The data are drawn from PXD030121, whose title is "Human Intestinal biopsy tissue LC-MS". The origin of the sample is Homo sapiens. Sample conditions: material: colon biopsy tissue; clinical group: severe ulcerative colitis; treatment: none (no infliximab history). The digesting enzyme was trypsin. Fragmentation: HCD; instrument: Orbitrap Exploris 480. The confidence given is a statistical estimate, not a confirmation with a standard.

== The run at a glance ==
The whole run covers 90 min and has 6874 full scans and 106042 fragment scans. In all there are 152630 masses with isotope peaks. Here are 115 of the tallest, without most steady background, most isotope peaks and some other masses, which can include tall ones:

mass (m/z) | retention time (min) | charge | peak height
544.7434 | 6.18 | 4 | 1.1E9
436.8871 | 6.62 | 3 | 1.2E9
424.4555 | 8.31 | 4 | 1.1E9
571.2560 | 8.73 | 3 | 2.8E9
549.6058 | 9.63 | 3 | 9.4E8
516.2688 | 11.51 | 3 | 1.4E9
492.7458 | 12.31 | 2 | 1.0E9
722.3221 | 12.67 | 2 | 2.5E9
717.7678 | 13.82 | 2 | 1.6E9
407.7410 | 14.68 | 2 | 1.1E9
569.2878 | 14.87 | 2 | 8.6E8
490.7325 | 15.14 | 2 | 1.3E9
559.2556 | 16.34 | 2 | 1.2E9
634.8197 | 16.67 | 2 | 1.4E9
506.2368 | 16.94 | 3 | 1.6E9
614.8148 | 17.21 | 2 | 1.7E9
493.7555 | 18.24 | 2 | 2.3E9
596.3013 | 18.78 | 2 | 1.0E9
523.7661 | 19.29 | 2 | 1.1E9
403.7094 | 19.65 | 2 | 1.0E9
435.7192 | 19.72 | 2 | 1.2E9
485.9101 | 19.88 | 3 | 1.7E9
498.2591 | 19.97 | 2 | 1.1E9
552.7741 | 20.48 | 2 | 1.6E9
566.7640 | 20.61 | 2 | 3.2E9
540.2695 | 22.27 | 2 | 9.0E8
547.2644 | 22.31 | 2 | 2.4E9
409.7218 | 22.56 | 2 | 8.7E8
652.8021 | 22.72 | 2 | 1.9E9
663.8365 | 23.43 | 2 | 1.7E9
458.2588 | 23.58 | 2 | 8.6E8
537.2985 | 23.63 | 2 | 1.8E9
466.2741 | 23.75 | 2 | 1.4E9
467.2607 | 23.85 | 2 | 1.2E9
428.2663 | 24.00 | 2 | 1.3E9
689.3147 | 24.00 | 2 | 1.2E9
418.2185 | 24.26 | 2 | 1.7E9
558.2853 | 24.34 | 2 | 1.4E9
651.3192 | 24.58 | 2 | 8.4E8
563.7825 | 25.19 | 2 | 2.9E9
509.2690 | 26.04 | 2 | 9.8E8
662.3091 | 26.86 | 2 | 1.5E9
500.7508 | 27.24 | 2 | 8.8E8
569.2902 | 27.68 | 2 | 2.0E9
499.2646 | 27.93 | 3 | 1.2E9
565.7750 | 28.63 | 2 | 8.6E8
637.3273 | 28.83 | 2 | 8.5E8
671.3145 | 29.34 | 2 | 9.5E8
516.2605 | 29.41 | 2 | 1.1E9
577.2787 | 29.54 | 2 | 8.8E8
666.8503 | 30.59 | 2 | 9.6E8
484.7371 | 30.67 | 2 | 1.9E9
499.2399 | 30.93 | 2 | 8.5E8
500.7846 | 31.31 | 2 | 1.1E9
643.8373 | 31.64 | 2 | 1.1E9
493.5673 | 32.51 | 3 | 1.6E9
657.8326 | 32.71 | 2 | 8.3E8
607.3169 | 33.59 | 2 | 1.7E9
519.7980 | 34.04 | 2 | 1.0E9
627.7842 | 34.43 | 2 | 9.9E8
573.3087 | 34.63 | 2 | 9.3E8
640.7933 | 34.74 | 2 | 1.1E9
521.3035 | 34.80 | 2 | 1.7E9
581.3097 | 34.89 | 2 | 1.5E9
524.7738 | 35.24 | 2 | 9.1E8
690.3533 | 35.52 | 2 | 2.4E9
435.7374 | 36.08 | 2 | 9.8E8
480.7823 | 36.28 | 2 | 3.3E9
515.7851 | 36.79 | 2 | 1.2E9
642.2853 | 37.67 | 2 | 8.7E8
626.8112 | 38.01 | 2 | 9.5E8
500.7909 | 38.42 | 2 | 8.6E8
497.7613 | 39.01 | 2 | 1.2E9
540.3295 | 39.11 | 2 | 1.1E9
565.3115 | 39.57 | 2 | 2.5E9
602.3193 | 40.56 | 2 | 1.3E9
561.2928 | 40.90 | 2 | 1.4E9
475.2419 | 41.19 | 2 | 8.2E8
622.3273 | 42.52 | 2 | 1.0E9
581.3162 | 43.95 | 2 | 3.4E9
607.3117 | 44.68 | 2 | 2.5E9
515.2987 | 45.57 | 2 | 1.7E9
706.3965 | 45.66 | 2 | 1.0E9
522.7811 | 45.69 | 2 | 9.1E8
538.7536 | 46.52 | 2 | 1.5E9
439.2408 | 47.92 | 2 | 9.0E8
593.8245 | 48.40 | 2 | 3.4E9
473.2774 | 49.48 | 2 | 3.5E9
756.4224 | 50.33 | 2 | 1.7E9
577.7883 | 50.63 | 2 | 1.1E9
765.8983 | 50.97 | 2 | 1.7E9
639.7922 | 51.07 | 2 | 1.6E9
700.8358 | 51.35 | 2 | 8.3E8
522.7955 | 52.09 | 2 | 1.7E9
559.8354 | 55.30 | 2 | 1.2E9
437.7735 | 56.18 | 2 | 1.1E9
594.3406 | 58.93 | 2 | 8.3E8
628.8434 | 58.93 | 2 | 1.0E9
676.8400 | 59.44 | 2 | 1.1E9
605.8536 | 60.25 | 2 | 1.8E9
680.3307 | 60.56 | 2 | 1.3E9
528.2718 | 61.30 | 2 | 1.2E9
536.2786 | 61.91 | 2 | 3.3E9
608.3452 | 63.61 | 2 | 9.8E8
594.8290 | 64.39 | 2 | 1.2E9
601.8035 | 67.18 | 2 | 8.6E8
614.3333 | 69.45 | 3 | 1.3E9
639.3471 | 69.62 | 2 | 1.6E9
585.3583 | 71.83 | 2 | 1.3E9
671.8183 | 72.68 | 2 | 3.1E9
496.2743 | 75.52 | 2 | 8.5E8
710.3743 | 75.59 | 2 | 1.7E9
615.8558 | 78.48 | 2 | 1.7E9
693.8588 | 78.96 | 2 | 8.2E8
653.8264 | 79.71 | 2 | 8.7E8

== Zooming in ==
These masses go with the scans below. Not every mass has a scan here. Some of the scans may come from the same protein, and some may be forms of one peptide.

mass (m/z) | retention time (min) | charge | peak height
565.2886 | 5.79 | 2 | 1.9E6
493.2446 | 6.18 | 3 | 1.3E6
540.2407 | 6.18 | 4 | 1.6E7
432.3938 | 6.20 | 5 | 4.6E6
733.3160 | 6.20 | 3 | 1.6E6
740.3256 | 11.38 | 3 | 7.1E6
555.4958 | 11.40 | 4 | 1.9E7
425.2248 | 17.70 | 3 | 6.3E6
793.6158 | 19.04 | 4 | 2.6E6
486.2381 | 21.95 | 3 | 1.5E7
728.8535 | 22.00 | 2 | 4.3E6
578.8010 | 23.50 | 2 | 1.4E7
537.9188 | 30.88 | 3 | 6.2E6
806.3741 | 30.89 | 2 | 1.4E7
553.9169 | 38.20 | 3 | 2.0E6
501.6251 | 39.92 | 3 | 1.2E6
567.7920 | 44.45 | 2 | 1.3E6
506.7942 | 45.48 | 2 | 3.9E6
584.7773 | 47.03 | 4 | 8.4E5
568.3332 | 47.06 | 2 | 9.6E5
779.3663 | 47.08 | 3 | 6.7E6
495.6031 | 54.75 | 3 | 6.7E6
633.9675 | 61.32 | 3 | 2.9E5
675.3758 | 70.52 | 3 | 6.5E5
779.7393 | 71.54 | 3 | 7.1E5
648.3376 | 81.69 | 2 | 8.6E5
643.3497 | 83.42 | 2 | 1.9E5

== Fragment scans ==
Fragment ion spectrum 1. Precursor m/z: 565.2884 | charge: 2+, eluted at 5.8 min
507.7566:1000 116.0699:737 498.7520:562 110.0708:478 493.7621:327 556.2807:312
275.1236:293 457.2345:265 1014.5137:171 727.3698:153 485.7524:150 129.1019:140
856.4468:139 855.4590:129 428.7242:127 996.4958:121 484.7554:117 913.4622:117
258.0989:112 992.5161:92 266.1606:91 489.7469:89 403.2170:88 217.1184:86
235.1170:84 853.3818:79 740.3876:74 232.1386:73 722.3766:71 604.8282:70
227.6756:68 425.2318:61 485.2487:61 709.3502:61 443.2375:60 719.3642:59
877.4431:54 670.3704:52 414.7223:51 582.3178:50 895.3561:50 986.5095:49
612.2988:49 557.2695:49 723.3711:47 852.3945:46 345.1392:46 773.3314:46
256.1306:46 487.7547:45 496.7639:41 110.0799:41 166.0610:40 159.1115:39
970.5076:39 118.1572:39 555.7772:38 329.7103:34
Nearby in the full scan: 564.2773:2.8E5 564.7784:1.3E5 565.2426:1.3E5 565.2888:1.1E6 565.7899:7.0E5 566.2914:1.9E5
Ions assigned: imm H at 110.0708, y_1 at 116.0699, y_2 at 217.1184, y_3-H2O at 256.1306, int HK at 266.1606, b_2 at 275.1236, int GEGT at 345.1392, b_3 at 403.2170, b_8^2+ at 428.7242, b_9^2+ at 457.2345, y_10-H2O^2+ at 487.7547, y_10^2+ at 496.7639, b_10-H2O^2+ at 498.7520, b_10^2+ at 507.7566, p-H2O^2+ at 556.2807, y_7-H2O at 612.2988, b_6 at 670.3704, y_8-H2O at 709.3502, y_8 at 727.3698, y_9 at 855.4590, b_8 at 856.4468, b_9 at 913.4622, a_10 at 986.5095, y_10 at 992.5161, b_10-H2O at 996.4958, b_10 at 1014.5137
Suggested sequence: HHKPGLGEGTP (secure, 99%)

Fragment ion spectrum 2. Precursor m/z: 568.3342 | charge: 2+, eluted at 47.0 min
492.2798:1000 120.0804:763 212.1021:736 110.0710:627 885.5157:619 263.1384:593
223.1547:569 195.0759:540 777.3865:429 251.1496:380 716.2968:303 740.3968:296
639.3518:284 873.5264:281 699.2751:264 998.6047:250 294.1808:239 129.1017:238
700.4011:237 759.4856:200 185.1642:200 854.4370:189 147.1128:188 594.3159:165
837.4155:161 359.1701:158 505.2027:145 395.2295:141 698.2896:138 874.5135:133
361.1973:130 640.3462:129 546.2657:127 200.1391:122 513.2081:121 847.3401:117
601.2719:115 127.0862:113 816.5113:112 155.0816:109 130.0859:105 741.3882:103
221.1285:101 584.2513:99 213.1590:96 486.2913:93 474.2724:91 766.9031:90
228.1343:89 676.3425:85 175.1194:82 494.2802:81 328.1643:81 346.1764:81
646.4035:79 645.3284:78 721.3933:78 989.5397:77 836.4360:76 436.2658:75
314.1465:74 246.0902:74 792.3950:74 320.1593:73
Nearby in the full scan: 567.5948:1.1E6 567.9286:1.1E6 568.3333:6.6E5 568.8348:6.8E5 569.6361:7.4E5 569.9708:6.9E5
Ions assigned: imm H at 110.0710, imm F at 120.0804, int GGP at 212.1021, a_2 at 223.1547, int LGG at 228.1343, b_2 at 251.1496, y_2 at 263.1384, y_3 at 320.1593, y_4-H2O at 359.1701, b_4 at 436.2658, b_6 at 646.4035, y_7 at 700.4011, b_7 at 759.4856, b_8 at 816.5113, b_9 at 873.5264, y_9 at 885.5157, y_10 at 998.6047
Suggested sequence: HIGKPLLGGPF (secure, 99%)

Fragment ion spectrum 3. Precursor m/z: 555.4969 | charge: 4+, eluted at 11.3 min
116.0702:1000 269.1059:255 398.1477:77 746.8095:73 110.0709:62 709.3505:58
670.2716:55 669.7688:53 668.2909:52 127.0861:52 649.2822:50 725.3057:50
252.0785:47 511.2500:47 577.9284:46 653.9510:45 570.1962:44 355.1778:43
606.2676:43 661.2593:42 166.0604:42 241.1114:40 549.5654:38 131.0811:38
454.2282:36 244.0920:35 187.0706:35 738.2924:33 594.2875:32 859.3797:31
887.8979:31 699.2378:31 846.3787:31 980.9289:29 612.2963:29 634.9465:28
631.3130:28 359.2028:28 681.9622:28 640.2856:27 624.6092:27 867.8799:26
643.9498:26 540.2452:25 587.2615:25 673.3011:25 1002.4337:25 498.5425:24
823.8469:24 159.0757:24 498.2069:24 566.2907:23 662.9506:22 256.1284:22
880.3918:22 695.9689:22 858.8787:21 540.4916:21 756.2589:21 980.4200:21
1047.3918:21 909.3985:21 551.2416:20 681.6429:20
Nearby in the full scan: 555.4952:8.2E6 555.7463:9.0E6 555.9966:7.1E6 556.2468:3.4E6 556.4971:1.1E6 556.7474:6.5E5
Ions assigned: imm H at 110.0709, y_1 at 116.0702, int GT-CO at 131.0811, int GT at 159.0757, int EG at 187.0706, a_2 at 241.1114, int GEG at 244.0920, y_3-H2O at 256.1284, b_2 at 269.1059, b_3 at 398.1477, int PGLGE at 454.2282, b_13^3+ at 498.2069, b_13^3+ iso1 at 498.5425, int PGLGEG at 511.2500, b_15^3+ at 549.5654, p-NH3^4+ at 551.2416, b_5 at 570.1962, b_16^3+ at 587.2615, b_17^3+ at 606.2676, y_7-H2O at 612.2963, b_18^3+ at 649.2822, b_12^2+ at 661.2593, b_19^3+ at 668.2909, b_6 at 699.2378, y_8-H2O at 709.3505, b_13-NH3^2+ at 738.2924, b_13^2+ at 746.8095, b_7 at 756.2589, b_15^2+ at 823.8469, b_16^2+ at 880.3918, b_10 at 1047.3918
Suggested sequence: MHEGDEGPGHHHK[Carbamyl]PGLGEGTP (probable, 90%)

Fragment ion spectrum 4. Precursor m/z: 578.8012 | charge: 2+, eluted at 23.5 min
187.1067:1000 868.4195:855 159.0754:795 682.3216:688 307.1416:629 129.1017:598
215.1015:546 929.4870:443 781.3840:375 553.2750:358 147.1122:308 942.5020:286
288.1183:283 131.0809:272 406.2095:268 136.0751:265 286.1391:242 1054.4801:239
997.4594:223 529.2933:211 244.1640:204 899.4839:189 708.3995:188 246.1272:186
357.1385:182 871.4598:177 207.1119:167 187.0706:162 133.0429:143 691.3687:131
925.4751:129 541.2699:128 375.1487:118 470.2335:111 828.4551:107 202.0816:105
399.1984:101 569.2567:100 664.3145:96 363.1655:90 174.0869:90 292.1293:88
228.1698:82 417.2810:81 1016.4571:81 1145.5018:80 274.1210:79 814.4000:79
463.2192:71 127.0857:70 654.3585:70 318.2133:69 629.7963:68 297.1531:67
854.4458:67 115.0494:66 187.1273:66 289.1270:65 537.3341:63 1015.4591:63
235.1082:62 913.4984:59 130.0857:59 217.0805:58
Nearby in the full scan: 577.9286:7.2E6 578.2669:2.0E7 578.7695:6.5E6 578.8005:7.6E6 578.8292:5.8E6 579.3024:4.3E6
Ions assigned: y_1-H2O at 129.1017, y_1-NH3 at 130.0857, imm Y at 136.0751, y_1 at 147.1122, a_2 at 187.1067, b_2 at 215.1015, b_3 at 286.1391, y_2 at 318.2133, int AYQ at 363.1655, y_3 at 417.2810, y_5-NH3 at 691.3687, y_5 at 708.3995, y_6-NH3 at 854.4458, y_6 at 871.4598, y_7-NH3 at 925.4751, y_7 at 942.5020
Suggested sequence: DVAYQYVK[Carbamyl]K (probable, 90%)

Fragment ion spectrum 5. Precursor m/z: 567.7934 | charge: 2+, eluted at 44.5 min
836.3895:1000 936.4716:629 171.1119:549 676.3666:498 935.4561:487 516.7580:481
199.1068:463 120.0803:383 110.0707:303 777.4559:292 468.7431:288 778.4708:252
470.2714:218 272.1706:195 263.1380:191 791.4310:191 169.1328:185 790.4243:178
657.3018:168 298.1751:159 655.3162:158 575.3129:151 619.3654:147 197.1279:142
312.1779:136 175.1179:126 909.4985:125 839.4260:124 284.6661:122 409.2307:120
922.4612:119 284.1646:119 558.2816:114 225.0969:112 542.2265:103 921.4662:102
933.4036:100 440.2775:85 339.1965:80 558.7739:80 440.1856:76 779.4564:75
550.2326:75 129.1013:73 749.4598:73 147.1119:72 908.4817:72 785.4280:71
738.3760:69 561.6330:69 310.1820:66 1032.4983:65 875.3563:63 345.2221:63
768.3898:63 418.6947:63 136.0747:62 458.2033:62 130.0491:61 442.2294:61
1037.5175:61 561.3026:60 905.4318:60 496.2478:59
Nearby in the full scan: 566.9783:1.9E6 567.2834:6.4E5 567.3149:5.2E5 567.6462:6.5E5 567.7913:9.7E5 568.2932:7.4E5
Ions assigned: y_1-H2O at 129.1013, imm Y at 136.0747, y_1 at 147.1119, a_2 at 171.1119, b_2 at 199.1068, y_7^2+ at 468.7431, y_3 at 496.2478, y_5 at 738.3760, y_6 at 839.4260, y_7 at 936.4716, y_8 at 1037.5175
Suggested sequence: PTPTIEWYK (secure, 99%)

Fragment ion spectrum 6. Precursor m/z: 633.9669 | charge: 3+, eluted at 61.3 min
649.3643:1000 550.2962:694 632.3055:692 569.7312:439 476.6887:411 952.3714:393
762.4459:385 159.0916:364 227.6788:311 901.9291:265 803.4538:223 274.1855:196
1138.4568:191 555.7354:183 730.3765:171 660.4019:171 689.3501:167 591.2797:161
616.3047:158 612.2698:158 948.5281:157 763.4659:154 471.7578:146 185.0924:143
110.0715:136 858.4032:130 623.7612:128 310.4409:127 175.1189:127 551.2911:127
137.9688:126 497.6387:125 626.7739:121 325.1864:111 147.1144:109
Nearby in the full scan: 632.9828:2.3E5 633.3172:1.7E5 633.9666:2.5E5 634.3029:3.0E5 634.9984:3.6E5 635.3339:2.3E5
Ions assigned: imm H at 110.0715, imm W at 159.0916, y_1 at 175.1189, b_2 at 185.0924, y_2 at 274.1855, y_5^2+ at 325.1864, b_10^2+ at 476.6887, y_4 at 550.2962, b_11^2+ at 569.7312, y_5 at 649.3643, y_6 at 762.4459, y_15^2+ at 858.4032, y_16^2+ at 901.9291, y_7 at 948.5281, b_10 at 952.3714, b_11 at 1138.4568
Suggested sequence: PSGANHGESDWLVFEVR (secure, 99%)

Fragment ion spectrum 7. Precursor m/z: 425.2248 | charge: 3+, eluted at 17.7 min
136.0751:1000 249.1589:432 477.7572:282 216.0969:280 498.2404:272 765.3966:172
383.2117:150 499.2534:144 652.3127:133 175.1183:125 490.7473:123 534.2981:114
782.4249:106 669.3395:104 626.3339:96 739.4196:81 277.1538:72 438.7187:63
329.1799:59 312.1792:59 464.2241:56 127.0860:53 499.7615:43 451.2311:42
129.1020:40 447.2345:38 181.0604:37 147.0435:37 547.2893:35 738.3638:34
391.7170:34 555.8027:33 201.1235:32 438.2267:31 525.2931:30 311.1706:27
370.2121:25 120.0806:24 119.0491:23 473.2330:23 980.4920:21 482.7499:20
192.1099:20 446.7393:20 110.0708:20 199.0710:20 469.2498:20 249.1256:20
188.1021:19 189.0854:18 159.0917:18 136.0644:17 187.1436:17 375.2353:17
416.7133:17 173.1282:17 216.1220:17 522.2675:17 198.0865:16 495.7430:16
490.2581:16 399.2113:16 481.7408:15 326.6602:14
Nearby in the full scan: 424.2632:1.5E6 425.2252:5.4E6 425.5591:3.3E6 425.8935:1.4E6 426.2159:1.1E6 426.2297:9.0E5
Ions assigned: imm H at 110.0708, imm Y at 136.0751, y_1 at 175.1183, y_2 at 312.1792, y_5-NH3^2+ at 326.6602, y_6^2+ at 391.7170, y_7-H2O^2+ at 447.2345, b_8-NH3^2+ at 473.2330, b_8^2+ at 481.7408, y_8-H2O^2+ at 482.7499, y_5-NH3 at 652.3127, y_5 at 669.3395, y_6-NH3 at 765.3966, y_6 at 782.4249
Suggested sequence: KYAELLDEHR (uncertain, 55%)

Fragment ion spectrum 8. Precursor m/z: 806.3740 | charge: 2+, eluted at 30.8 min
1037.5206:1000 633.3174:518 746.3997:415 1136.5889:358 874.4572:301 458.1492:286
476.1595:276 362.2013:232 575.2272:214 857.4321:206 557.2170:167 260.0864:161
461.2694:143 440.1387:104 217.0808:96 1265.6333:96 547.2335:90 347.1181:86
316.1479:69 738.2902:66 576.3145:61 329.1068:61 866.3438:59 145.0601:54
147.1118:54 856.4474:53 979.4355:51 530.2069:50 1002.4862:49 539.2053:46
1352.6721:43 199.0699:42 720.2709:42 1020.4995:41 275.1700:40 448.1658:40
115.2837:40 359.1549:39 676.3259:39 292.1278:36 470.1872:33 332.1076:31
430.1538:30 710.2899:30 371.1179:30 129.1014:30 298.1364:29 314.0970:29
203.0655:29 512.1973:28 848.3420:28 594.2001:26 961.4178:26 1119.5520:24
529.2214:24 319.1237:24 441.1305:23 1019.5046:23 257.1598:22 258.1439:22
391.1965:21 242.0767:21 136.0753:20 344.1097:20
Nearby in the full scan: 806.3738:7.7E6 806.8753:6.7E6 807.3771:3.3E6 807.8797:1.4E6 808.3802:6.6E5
Ions assigned: y_1-H2O at 129.1014, imm Y at 136.0753, b_2 at 145.0601, y_1 at 147.1118, int SE-H2O at 199.0699, int DS at 203.0655, int SE at 217.0808, b_3-H2O at 242.0767, y_2-H2O at 257.1598, y_2-NH3 at 258.1439, b_3 at 260.0864, y_2 at 275.1700, int YQ at 292.1278, int SEV-H2O at 298.1364, int DSE-H2O at 314.0970, int SEV at 316.1479, a_4 at 319.1237, b_4-H2O at 329.1068, int DSE at 332.1076, b_4 at 347.1181, int GDVS at 359.1549, y_3 at 362.2013, int VYQ at 391.1965, a_5 at 448.1658, b_5-H2O at 458.1492, y_4 at 461.2694, b_5 at 476.1595, a_6 at 547.2335, b_6-H2O at 557.2170, b_6 at 575.2272, y_6 at 633.3174, b_7 at 738.2902, y_7 at 746.3997, b_8-H2O at 848.3420, y_8-H2O at 856.4474, y_8-NH3 at 857.4321, b_8 at 866.3438, y_8 at 874.4572, b_9-H2O at 961.4178, b_9 at 979.4355, y_9-H2O at 1019.5046, y_9-NH3 at 1020.4995, y_9 at 1037.5206, y_10-NH3 at 1119.5520, y_10 at 1136.5889, y_11 at 1265.6333, y_12 at 1352.6721
Suggested sequence: SGDSEVYQLGDVSQK (secure, 99%)

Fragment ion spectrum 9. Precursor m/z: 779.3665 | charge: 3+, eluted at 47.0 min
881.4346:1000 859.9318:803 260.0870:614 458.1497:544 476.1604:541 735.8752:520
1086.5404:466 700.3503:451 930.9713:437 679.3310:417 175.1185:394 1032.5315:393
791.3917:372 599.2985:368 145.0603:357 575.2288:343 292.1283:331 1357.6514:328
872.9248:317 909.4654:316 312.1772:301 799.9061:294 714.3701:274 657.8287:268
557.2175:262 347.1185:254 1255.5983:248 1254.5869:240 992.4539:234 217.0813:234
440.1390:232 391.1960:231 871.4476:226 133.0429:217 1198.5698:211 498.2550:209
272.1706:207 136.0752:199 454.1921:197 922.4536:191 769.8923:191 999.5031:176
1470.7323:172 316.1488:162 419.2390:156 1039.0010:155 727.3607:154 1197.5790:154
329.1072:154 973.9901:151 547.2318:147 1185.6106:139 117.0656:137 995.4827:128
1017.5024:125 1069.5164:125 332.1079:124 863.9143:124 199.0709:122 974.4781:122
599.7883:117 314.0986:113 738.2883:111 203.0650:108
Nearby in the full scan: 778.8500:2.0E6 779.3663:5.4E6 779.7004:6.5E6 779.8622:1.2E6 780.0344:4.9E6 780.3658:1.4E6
Compared with scan 8, the neutral mass is about 724.34 Da heavier. Shared peaks include scan 8's b_2, b_3, b_4, b_5, b_6 and b_7. Moved by the same mass: scan 8's y_1 to 871.4476 (y_6 here), y_2 to 999.5031 (y_7 here), y_3 to 1086.5404 (y_8 here), y_4 to 1185.6106 (y_9 here), y_6 to 1357.6514 (y_11 here).
Ions assigned: a_2 at 117.0656, imm Y at 136.0752, b_2 at 145.0603, y_1 at 175.1185, int SE-H2O at 199.0709, int DS at 203.0650, int SE at 217.0813, b_3 at 260.0870, int YQ at 292.1283, y_2 at 312.1772, int DSE-H2O at 314.0986, int SEV at 316.1488, b_4-H2O at 329.1072, int DSE at 332.1079, b_4 at 347.1185, int VYQ at 391.1960, b_5-H2O at 458.1497, b_5 at 476.1604, y_3 at 498.2550, a_6 at 547.2318, b_6-H2O at 557.2175, b_6 at 575.2288, y_4 at 599.2985, y_11^2+ at 679.3310, y_5 at 700.3503, y_12-NH3^2+ at 727.3607, y_12^2+ at 735.8752, b_7 at 738.2883, y_13-NH3^2+ at 791.3917, y_13^2+ at 799.9061, y_6 at 871.4476, y_14-NH3^2+ at 872.9248, y_14^2+ at 881.4346, y_15-NH3^2+ at 922.4536, y_15^2+ at 930.9713, y_16^2+ at 995.4827, y_7 at 999.5031, y_17^2+ at 1039.0010, y_8-NH3 at 1069.5164, y_8 at 1086.5404, y_9 at 1185.6106, y_11 at 1357.6514, y_12 at 1470.7323
Suggested sequence: SGDSEVYQLGDVSQK[Carbamyl]TTWHR (probable, 90%)

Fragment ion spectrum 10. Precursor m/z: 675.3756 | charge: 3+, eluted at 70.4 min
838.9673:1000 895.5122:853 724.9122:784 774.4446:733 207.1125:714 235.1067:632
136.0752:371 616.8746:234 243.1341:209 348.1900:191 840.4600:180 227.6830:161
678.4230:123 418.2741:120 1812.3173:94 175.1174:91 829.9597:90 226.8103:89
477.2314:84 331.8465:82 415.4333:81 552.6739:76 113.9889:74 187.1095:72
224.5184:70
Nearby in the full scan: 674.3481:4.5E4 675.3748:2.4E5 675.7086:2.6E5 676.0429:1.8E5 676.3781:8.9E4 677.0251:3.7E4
Ions assigned: imm Y at 136.0752, y_1 at 175.1174, a_2 at 207.1125, b_2 at 235.1067, int LE at 243.1341, b_3 at 348.1900, b_4 at 477.2314, y_11^2+ at 616.8746, y_6 at 678.4230, y_13^2+ at 724.9122, y_14^2+ at 774.4446, y_15-H2O^2+ at 829.9597, y_15^2+ at 838.9673, y_16^2+ at 895.5122
Suggested sequence: AYLEVTDVIADRPPPVIR (probable, 90%)

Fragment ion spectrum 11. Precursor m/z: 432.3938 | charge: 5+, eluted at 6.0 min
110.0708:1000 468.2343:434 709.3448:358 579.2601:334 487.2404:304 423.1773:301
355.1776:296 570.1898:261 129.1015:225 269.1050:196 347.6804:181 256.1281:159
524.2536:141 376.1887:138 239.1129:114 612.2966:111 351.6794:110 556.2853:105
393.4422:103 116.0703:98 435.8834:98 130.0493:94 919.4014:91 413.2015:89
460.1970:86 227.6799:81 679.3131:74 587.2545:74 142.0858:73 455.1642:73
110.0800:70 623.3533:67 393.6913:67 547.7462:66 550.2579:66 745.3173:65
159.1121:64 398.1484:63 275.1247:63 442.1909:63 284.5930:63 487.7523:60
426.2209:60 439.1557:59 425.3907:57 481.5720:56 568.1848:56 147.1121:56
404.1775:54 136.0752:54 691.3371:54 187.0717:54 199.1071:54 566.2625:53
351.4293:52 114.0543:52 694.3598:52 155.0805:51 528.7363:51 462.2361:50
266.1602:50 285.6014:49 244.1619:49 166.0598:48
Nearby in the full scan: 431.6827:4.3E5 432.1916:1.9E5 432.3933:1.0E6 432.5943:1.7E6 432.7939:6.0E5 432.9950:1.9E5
Compared with scan 3, the neutral mass is about 61.03 Da lighter. Shared peaks include that scan's b_2, b_3, b_5 and y_1.
Ions assigned: imm H at 110.0708, y_1 at 116.0703, int GP at 155.0805, int EG at 187.0717, y_2 at 199.1071, y_3 at 256.1281, int HK at 266.1602, b_2 at 269.1050, int HH at 275.1247, b_5^2+ at 285.6014, b_3 at 398.1484, y_13^3+ at 435.8834, int HEGD at 439.1557, y_5 at 442.1909, b_4 at 455.1642, y_14^3+ at 468.2343, y_15^3+ at 487.2404, y_10^2+ at 487.7523, y_11^2+ at 556.2853, b_5 at 570.1898, y_7 at 612.2966, y_8-H2O at 691.3371, y_8 at 709.3448
Suggested sequence: MHEGDEGPGHHHKPGLGEGT[Dehydrated]P (favoured, 65%); alternatively MHEGDEGPGHHHKPGLGE[Dehydrated]GTP (outside chance, 20%)
Positional isomers that this scan does not fully resolve.

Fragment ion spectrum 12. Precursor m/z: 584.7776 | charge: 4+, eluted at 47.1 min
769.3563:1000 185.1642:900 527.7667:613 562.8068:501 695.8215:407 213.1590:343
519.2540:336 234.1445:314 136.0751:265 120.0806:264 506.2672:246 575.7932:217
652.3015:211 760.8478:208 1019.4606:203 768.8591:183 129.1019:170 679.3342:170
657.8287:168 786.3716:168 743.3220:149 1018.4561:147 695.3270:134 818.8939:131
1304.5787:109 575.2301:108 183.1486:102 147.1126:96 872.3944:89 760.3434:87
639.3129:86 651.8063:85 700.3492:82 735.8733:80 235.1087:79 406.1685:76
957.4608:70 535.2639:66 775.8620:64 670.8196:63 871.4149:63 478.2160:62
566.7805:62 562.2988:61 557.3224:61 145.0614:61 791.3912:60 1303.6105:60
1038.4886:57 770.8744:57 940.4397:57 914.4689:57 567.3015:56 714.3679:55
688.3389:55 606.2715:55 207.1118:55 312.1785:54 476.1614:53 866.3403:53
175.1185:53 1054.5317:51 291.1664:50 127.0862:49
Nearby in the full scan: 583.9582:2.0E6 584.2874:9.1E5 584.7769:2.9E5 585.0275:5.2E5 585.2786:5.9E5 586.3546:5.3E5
Ions assigned: imm Y at 136.0751, b_2 at 145.0614, y_1 at 175.1185, y_2 at 312.1785, b_5 at 476.1614, y_8-NH3^2+ at 535.2639, b_6 at 575.2301, y_11-NH3^2+ at 670.8196, y_11^2+ at 679.3342, y_5 at 700.3492, y_12^2+ at 735.8733, y_13-NH3^2+ at 791.3912, b_8 at 866.3403, b_10-H2O at 1018.4561
Suggested sequence: SGDSEVYQLGDVSQK[Carbamyl]TTWHR (outside chance, 35%)

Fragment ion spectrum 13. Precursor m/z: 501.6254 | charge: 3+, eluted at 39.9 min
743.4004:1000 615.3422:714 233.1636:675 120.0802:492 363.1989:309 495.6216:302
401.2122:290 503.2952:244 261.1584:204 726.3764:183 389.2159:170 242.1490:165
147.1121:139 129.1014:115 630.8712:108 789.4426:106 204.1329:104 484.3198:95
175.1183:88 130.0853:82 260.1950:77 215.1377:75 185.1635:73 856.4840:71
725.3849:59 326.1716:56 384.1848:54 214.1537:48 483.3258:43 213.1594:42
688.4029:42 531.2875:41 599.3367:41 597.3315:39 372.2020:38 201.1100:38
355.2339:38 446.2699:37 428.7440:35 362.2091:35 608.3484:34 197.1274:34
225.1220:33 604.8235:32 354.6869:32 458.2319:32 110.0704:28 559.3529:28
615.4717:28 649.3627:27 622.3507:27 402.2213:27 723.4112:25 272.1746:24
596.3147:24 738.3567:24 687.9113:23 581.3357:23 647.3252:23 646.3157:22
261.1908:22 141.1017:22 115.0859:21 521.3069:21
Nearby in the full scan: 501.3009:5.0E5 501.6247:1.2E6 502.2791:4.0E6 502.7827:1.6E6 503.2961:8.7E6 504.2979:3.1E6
Ions assigned: imm F at 120.0802, y_1-H2O at 129.1014, y_1-NH3 at 130.0853, y_1 at 147.1121, y_3^2+ at 204.1329, a_2 at 215.1377, b_2-H2O at 225.1220, y_2 at 260.1950, y_4^2+ at 261.1584, b_6-H2O^2+ at 362.2091, p-H2O^3+ at 495.6216, y_8^2+ at 503.2952, y_4 at 521.3069, y_9^2+ at 581.3357, b_10^2+ at 622.3507, y_10^2+ at 630.8712, y_5 at 649.3627, b_6-H2O at 723.4112
Suggested sequence: ELVRKDLQNFLK (secure, 99%)

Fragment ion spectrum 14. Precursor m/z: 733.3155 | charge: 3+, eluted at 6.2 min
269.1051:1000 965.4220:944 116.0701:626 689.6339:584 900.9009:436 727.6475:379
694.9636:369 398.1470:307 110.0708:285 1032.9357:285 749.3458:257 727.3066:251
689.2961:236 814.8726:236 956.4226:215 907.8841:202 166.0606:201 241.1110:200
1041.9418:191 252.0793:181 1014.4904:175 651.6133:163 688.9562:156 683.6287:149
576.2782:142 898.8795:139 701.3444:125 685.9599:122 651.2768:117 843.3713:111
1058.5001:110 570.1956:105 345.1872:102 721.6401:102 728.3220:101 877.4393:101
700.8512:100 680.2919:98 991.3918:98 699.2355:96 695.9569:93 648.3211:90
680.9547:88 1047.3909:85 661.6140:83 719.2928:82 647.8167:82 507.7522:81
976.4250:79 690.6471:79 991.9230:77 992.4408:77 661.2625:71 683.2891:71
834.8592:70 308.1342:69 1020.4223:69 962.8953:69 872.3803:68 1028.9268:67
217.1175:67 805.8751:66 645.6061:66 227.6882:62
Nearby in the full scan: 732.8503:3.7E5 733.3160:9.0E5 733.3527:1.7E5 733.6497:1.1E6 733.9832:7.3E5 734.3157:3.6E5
Relative to scan 3, the neutral mass is about 21.03 Da lighter. Shared peaks include scan 3's b_2, b_3, b_5, b_6, b_10, b_12^2+ and y_1.
Ions assigned: imm H at 110.0708, y_1 at 116.0701, y_2 at 217.1175, a_2 at 241.1110, b_2 at 269.1051, b_3 at 398.1470, y_10^2+ at 507.7522, b_5 at 570.1956, y_11^2+ at 576.2782, b_12^2+ at 661.2625, y_20^3+ at 689.6339, b_6 at 699.2355, p-H2O^3+ at 727.3066, p-NH3^3+ at 727.6475, y_8 at 749.3458, y_16-H2O^2+ at 805.8751, y_16^2+ at 814.8726, y_17^2+ at 872.3803, y_9 at 877.4393, y_18^2+ at 900.9009, y_19-H2O^2+ at 956.4226, b_18^2+ at 962.8953, y_19^2+ at 965.4220, y_10 at 1014.4904, b_20-H2O^2+ at 1032.9357, b_20^2+ at 1041.9418, b_10 at 1047.3909
Suggested sequence: MHEGDEGPGHHHKPGLGEGTP and a sodium ion in place of a proton (+21.982 Da), position not fixed by the fragments (probable, 90%)

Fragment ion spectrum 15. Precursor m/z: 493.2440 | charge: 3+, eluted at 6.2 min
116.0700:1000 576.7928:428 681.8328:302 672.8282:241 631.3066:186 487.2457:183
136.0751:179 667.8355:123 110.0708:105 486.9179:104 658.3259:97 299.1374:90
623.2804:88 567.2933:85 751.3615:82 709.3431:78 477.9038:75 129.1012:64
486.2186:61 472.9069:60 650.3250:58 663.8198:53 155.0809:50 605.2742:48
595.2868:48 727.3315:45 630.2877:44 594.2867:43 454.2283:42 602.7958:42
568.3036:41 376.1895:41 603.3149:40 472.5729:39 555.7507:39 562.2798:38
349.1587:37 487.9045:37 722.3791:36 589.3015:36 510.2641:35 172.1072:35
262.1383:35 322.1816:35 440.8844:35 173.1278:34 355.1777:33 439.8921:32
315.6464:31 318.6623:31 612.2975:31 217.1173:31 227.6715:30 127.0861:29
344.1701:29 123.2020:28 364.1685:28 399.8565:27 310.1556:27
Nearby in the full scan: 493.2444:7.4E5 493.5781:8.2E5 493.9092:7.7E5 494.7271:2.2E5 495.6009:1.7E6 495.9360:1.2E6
Compared with scan 1, the neutral mass is about 348.15 Da heavier. The peaks in common include scan 1's y_1 and y_2. Moved by the same mass, divided by the ion's charge: that scan's b_2 to 623.2804 (b_6 here), b_8^2+ to 602.7958 (b_12^2+ here), b_9^2+ to 631.3066 (b_13^2+ here), b_10^2+ to 681.8328 (b_14^2+ here).
Ions assigned: imm H at 110.0708, y_1 at 116.0700, a_2 at 127.0861, b_2 at 155.0809, y_2 at 217.1173, b_4 at 349.1587, b_7^2+ at 376.1895, int PGLGE at 454.2283, b_5 at 486.2186, p-H2O^3+ at 487.2457, b_12-NH3^2+ at 594.2867, b_12^2+ at 602.7958, y_7-H2O at 612.2975, b_6 at 623.2804, b_13^2+ at 631.3066, b_14-H2O^2+ at 672.8282, b_14^2+ at 681.8328, y_8-H2O at 709.3431
Suggested sequence: GPGHHHKPGLGEGTP (secure, 99%)

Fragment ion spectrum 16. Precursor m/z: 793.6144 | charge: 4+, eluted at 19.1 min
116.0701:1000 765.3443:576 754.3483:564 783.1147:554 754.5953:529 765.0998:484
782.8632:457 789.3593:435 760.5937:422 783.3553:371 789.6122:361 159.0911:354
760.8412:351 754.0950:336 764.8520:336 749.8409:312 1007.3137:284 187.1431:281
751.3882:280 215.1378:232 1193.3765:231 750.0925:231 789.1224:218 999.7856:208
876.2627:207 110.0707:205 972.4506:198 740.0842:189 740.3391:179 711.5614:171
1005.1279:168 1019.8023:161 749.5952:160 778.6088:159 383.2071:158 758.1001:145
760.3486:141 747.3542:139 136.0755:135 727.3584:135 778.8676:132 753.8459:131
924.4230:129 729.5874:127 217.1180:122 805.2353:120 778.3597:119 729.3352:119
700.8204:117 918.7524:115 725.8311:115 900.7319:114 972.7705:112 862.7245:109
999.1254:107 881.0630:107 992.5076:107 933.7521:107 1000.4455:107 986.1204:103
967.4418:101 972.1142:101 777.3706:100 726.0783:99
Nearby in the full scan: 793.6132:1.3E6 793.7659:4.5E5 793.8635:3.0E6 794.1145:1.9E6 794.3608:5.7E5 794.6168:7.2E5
Ions assigned: imm H at 110.0707, y_1 at 116.0701, imm W at 159.0911, a_2 at 187.1431, b_2 at 215.1378, y_2 at 217.1180, b_3-H2O at 383.2071, b_12^2+ at 725.8311, y_8 at 727.3584, y_27^4+ at 740.0842, y_27^4+ iso1 at 740.3391, y_28^4+ at 765.3443, b_13^2+ at 783.3553, p-H2O^4+ at 789.1224, p-NH3^4+ at 789.3593, p-NH3^4+ iso1 at 789.6122, y_25^3+ at 900.7319, y_26^3+ at 924.4230, y_10 at 992.5076
Suggested sequence: LTWASHEK[Carbamyl]MHEGDEGPGHHHKPGLGEGTP (outside chance, 30%)

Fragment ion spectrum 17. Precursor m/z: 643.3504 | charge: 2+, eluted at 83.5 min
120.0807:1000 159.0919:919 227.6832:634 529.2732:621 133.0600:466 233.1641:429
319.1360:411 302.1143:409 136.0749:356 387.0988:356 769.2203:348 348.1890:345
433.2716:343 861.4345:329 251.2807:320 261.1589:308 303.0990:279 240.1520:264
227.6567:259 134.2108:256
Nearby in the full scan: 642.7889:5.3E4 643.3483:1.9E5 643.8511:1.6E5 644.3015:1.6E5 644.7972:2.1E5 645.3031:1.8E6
Ions assigned: imm F at 120.0807, y_1 at 133.0600, imm W at 159.0919, a_2 at 233.1641, b_2 at 261.1589, y_2-NH3 at 302.1143, y_2 at 319.1360, b_3 at 348.1890, y_4 at 529.2732
Suggested sequence: LFSLPAQPLWN (secure, 99%)

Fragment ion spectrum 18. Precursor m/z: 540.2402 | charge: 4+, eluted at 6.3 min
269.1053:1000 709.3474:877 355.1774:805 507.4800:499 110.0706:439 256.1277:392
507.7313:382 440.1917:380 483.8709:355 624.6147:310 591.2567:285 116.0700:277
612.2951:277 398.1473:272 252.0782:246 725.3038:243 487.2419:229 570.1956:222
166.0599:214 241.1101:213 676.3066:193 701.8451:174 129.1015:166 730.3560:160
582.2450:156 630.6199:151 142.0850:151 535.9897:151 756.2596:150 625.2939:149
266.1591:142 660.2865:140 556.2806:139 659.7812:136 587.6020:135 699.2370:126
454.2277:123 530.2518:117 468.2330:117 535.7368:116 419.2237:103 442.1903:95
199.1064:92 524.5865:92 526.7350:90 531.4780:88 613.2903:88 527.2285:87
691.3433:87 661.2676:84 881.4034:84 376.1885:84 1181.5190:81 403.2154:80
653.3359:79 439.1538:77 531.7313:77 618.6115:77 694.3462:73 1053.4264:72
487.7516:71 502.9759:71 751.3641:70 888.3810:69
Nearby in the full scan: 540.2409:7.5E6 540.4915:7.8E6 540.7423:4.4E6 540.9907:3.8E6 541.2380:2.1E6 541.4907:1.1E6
Ions assigned: imm H at 110.0706, y_1 at 116.0700, y_2 at 199.1064, a_2 at 241.1101, y_3 at 256.1277, int HK at 266.1591, b_2 at 269.1053, b_3 at 398.1473, int HHK at 403.2154, y_9^2+ at 419.2237, int HEGD at 439.1538, y_5 at 442.1903, int PGLGE at 454.2277, y_14^3+ at 468.2330, b_13^3+ at 483.8709, y_15^3+ at 487.2419, y_10^2+ at 487.7516, y_20^4+ at 507.4800, y_20^4+ iso1 at 507.7313, y_16^3+ at 530.2518, p-H2O^4+ at 535.7368, p-NH3^4+ at 535.9897, y_11^2+ at 556.2806, b_5 at 570.1956, y_18^3+ at 587.6020, y_7 at 612.2951, y_19^3+ at 630.6199, y_20^3+ at 676.3066, y_8-H2O at 691.3433, int PGHHHK at 694.3462, b_6 at 699.2370, y_14^2+ at 701.8451, y_8 at 709.3474, b_13^2+ at 725.3038, y_15^2+ at 730.3560, b_7 at 756.2596
Suggested sequence: MHEGDEGPGHHHKPGLGEGT[Dehydrated]P (uncertain, 45%); alternatively MHEGDEGPGHHHKPGLGE[Dehydrated]GTP (outside chance, 35%)
Positional isomers that this scan does not fully resolve.

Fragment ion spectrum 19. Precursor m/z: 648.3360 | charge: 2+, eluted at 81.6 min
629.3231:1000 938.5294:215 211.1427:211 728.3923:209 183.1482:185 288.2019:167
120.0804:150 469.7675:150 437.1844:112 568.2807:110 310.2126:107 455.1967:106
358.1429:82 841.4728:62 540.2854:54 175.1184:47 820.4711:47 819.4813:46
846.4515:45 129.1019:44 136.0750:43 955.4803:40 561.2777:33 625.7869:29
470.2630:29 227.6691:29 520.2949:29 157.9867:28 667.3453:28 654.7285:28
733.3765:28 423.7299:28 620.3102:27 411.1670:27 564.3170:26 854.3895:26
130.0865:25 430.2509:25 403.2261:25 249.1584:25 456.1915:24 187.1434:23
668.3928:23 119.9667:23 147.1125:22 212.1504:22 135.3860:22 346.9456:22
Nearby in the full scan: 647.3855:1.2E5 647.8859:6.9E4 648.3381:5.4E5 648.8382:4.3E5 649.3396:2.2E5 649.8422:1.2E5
Ions assigned: y_1 at 175.1184, int PL-CO at 183.1482, int PL at 211.1427, y_2 at 288.2019, int PLV at 310.2126, b_3 at 358.1429, y_3 at 403.2261, b_4-H2O at 437.1844, b_4 at 455.1967, y_8^2+ at 469.7675, y_9^2+ at 520.2949, a_5 at 540.2854, b_5 at 568.2807, y_5 at 629.3231, b_6 at 667.3453, y_6 at 728.3923, y_7 at 841.4728, y_8 at 938.5294
Suggested sequence: C[Pyro-carbamidomethyl]LTPLVPEDLR (favoured, 70%)

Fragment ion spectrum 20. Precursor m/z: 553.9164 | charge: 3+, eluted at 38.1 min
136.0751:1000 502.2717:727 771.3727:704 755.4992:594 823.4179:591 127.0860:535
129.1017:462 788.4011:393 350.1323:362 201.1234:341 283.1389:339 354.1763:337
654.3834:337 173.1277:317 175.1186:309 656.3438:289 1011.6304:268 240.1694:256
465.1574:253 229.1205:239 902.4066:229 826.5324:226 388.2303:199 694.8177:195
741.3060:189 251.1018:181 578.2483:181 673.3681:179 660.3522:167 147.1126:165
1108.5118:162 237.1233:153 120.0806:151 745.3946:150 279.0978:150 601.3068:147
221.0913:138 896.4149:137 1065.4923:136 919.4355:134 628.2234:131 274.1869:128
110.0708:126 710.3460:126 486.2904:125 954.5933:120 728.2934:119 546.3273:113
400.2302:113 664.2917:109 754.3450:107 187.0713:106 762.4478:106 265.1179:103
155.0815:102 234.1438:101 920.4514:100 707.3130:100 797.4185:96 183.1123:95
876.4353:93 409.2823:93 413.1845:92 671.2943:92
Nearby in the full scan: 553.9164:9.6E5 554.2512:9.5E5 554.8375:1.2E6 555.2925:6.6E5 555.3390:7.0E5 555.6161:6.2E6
Ions assigned: imm Y at 136.0751, y_1 at 175.1186, a_2 at 201.1234, b_2 at 229.1205, y_2 at 274.1869, int YGE at 350.1323, y_3 at 388.2303, int DYGE at 465.1574, y_4 at 502.2717, b_5 at 578.2483, y_5-NH3 at 656.3438, y_5 at 673.3681, y_11-H2O^2+ at 707.3130, b_6 at 741.3060, y_6-NH3 at 771.3727, y_6 at 788.4011, y_7-NH3 at 902.4066, y_7 at 919.4355
Suggested sequence: IDYGEYMDK[Carbamyl]NNVR (probable, 90%)

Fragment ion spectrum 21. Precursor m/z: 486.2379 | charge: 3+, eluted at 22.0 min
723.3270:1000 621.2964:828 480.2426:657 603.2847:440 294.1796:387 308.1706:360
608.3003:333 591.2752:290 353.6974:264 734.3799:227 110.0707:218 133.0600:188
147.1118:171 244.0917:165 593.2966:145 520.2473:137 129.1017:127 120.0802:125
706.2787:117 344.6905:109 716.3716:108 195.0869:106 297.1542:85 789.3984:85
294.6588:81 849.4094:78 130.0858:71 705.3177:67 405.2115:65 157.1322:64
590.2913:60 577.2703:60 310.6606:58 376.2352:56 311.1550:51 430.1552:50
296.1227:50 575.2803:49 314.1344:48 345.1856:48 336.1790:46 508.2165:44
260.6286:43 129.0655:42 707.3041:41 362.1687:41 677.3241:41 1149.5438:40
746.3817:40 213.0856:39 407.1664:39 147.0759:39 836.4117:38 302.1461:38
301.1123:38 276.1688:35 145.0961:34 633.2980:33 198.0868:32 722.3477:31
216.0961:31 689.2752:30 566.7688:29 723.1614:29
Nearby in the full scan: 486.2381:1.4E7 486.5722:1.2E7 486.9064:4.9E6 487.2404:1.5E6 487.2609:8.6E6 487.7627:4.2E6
Ions assigned: imm H at 110.0707, imm F at 120.0802, y_1-H2O at 129.1017, y_1-NH3 at 130.0858, y_1 at 147.1118, int GH at 195.0869, int PD at 213.0856, int N[Deamidated]Q-CO at 216.0961, int N[Deamidated]Q at 244.0917, b_5^2+ at 260.6286, y_2-H2O at 276.1688, y_2 at 294.1796, int PDT-H2O at 296.1227, int N[Deamidated]QG at 301.1123, b_6-H2O^2+ at 302.1461, b_3 at 308.1706, b_6^2+ at 311.1550, int PDT at 314.1344, y_6^2+ at 362.1687, y_3-H2O at 405.2115, int GHPD at 407.1664, int N[Deamidated]QGE at 430.1552, y_4 at 480.2426, b_5 at 520.2473, y_5-H2O at 590.2913, y_5-NH3 at 591.2752, b_6-H2O at 603.2847, y_5 at 608.3003, b_6 at 621.2964, y_6-H2O at 705.3177, b_7-H2O at 716.3716, y_6 at 723.3270, b_7 at 734.3799, y_7 at 836.4117, b_8 at 849.4094, y_10 at 1149.5438
Suggested sequence: LGHPDTLN[Deamidated]QGEFK (secure, 99%)

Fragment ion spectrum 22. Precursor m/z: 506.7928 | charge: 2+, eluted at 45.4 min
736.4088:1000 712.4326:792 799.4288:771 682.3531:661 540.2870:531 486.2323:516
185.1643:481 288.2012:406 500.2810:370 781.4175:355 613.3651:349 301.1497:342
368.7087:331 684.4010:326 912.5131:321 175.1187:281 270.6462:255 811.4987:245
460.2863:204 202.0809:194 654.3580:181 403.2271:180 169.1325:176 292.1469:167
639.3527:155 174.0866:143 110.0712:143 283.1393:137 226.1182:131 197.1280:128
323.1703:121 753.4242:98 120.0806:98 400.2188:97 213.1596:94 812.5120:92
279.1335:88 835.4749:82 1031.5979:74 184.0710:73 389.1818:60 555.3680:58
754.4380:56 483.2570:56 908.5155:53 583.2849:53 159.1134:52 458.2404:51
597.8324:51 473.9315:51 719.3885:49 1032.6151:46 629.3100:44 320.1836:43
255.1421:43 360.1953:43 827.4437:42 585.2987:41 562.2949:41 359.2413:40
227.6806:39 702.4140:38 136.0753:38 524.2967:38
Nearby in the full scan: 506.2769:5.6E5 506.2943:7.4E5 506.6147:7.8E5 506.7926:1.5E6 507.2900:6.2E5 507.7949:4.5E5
Ions assigned: a_2 at 174.0866, y_1 at 175.1187, b_2-H2O at 184.0710, b_2 at 202.0809, b_3-H2O at 283.1393, y_2 at 288.2012, b_3 at 301.1497, b_4 at 400.2188, y_3 at 403.2271, y_4-NH3 at 483.2570, y_4 at 500.2810, y_5 at 613.3651, y_6 at 712.4326, y_7 at 811.4987
Suggested sequence: NSVVIPDLR (secure, 99%)

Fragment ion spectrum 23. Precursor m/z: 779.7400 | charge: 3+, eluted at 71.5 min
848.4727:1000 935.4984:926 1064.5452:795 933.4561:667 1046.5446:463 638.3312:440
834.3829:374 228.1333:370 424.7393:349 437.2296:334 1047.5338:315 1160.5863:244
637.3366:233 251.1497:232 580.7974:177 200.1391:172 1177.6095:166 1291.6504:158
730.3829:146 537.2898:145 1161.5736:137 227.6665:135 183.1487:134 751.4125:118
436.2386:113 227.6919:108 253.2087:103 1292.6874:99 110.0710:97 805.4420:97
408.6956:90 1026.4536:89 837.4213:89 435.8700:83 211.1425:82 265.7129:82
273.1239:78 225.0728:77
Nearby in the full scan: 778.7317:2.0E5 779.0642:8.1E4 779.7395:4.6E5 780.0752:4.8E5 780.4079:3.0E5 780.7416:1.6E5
Ions assigned: imm H at 110.0710, int PI-CO at 183.1487, int LN-CO at 200.1391, int PI at 211.1425, int LN at 228.1333, b_2 at 251.1497, b_7-H2O^2+ at 408.6956, y_8^2+ at 424.7393, y_4 at 436.2386, b_3 at 437.2296, y_5 at 537.2898, b_10^2+ at 580.7974, b_11^2+ at 637.3366, y_6 at 638.3312, y_7 at 751.4125, b_7 at 834.3829, y_8 at 848.4727, b_8 at 933.4561, y_9 at 935.4984, b_9 at 1046.5446, y_10-NH3 at 1047.5338, y_10 at 1064.5452, b_10 at 1160.5863, y_11 at 1177.6095, y_12 at 1291.6504
Suggested sequence: LHWPENGVLNLESPITTSTTK (secure, 99%)

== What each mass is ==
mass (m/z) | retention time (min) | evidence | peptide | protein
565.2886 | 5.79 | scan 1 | HHKPGLGEGTP | S100A9
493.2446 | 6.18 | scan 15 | GPGHHHKPGLGEGTP | S100A9
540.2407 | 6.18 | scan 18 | MHEGDEGPGHHHKPGLGEGT[Dehydrated]P (site uncertain) | S100A9
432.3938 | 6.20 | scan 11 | MHEGDEGPGHHHKPGLGEGT[Dehydrated]P (site uncertain) | S100A9
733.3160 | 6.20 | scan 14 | MHEGDEGPGHHHKPGLGEGTP plus a sodium ion in place of a proton (+21.982 Da), site not determined | S100A9
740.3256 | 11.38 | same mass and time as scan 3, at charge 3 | MHEGDEGPGHHHK[Carbamyl]PGLGEGTP | S100A9
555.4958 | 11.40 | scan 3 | MHEGDEGPGHHHK[Carbamyl]PGLGEGTP | S100A9
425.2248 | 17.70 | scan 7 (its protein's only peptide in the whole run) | KYAELLDEHR (uncertain) | TXLNB, if the peptide is right (rests on one peptide)
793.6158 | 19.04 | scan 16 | LTWASHEK[Carbamyl]MHEGDEGPGHHHKPGLGEGTP (only a guess) | S100A9, if the peptide is right
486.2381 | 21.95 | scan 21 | LGHPDTLN[Deamidated]QGEFK | S100A9
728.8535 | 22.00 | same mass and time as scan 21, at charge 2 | LGHPDTLN[Deamidated]QGEFK | S100A9
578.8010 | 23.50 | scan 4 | DVAYQYVK[Carbamyl]K | SSBP1
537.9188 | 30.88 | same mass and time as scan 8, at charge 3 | SGDSEVYQLGDVSQK | SSBP1
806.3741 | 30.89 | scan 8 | SGDSEVYQLGDVSQK | SSBP1
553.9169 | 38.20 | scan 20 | IDYGEYMDK[Carbamyl]NNVR | SSBP1
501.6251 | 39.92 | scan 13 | ELVRKDLQNFLK | S100A9
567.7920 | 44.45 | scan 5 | PTPTIEWYK | ROBO1 (or a close relative)
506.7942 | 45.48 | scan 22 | NSVVIPDLR | ROBO1
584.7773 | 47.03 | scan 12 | SGDSEVYQLGDVSQK[Carbamyl]TTWHR (only a guess) | SSBP1, if the peptide is right
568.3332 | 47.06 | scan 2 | HIGKPLLGGPF | SCO1
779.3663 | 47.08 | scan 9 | SGDSEVYQLGDVSQK[Carbamyl]TTWHR | SSBP1
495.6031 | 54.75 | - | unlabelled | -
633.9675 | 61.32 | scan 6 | PSGANHGESDWLVFEVR | ROBO1
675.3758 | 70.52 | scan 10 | AYLEVTDVIADRPPPVIR | ROBO1
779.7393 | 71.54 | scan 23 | LHWPENGVLNLESPITTSTTK | FUCA1
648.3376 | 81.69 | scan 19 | C[Pyro-carbamidomethyl]LTPLVPEDLR (uncertain) | RAD21, if the peptide is right
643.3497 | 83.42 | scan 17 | LFSLPAQPLWN | RAD21

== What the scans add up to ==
- Scans 1, 3, 11, 13, 14, 15, 18 and 21: 5 peptides of Protein S100-A9 (S100A9, P06702). These scans cover residues 26-50 and 94-114 of its 114 residues. Scan 16 may belong here too.
- Scans 4, 8, 9 and 20: 4 peptides of Single-stranded DNA-binding protein, mitochondrial (SSBP1, Q04837). These scans cover residues 67-86, 96-104 and 114-126 of its 148 residues. Scan 12 may belong here too.
- Scans 5, 6, 10 and 22: 4 peptides of Roundabout homolog 1 (ROBO1, Q9Y6N7). These scans cover residues 95-103, 441-458, 713-729 and 734-742 of its 1651 residues. 1 of the peptides could also come from a close relative.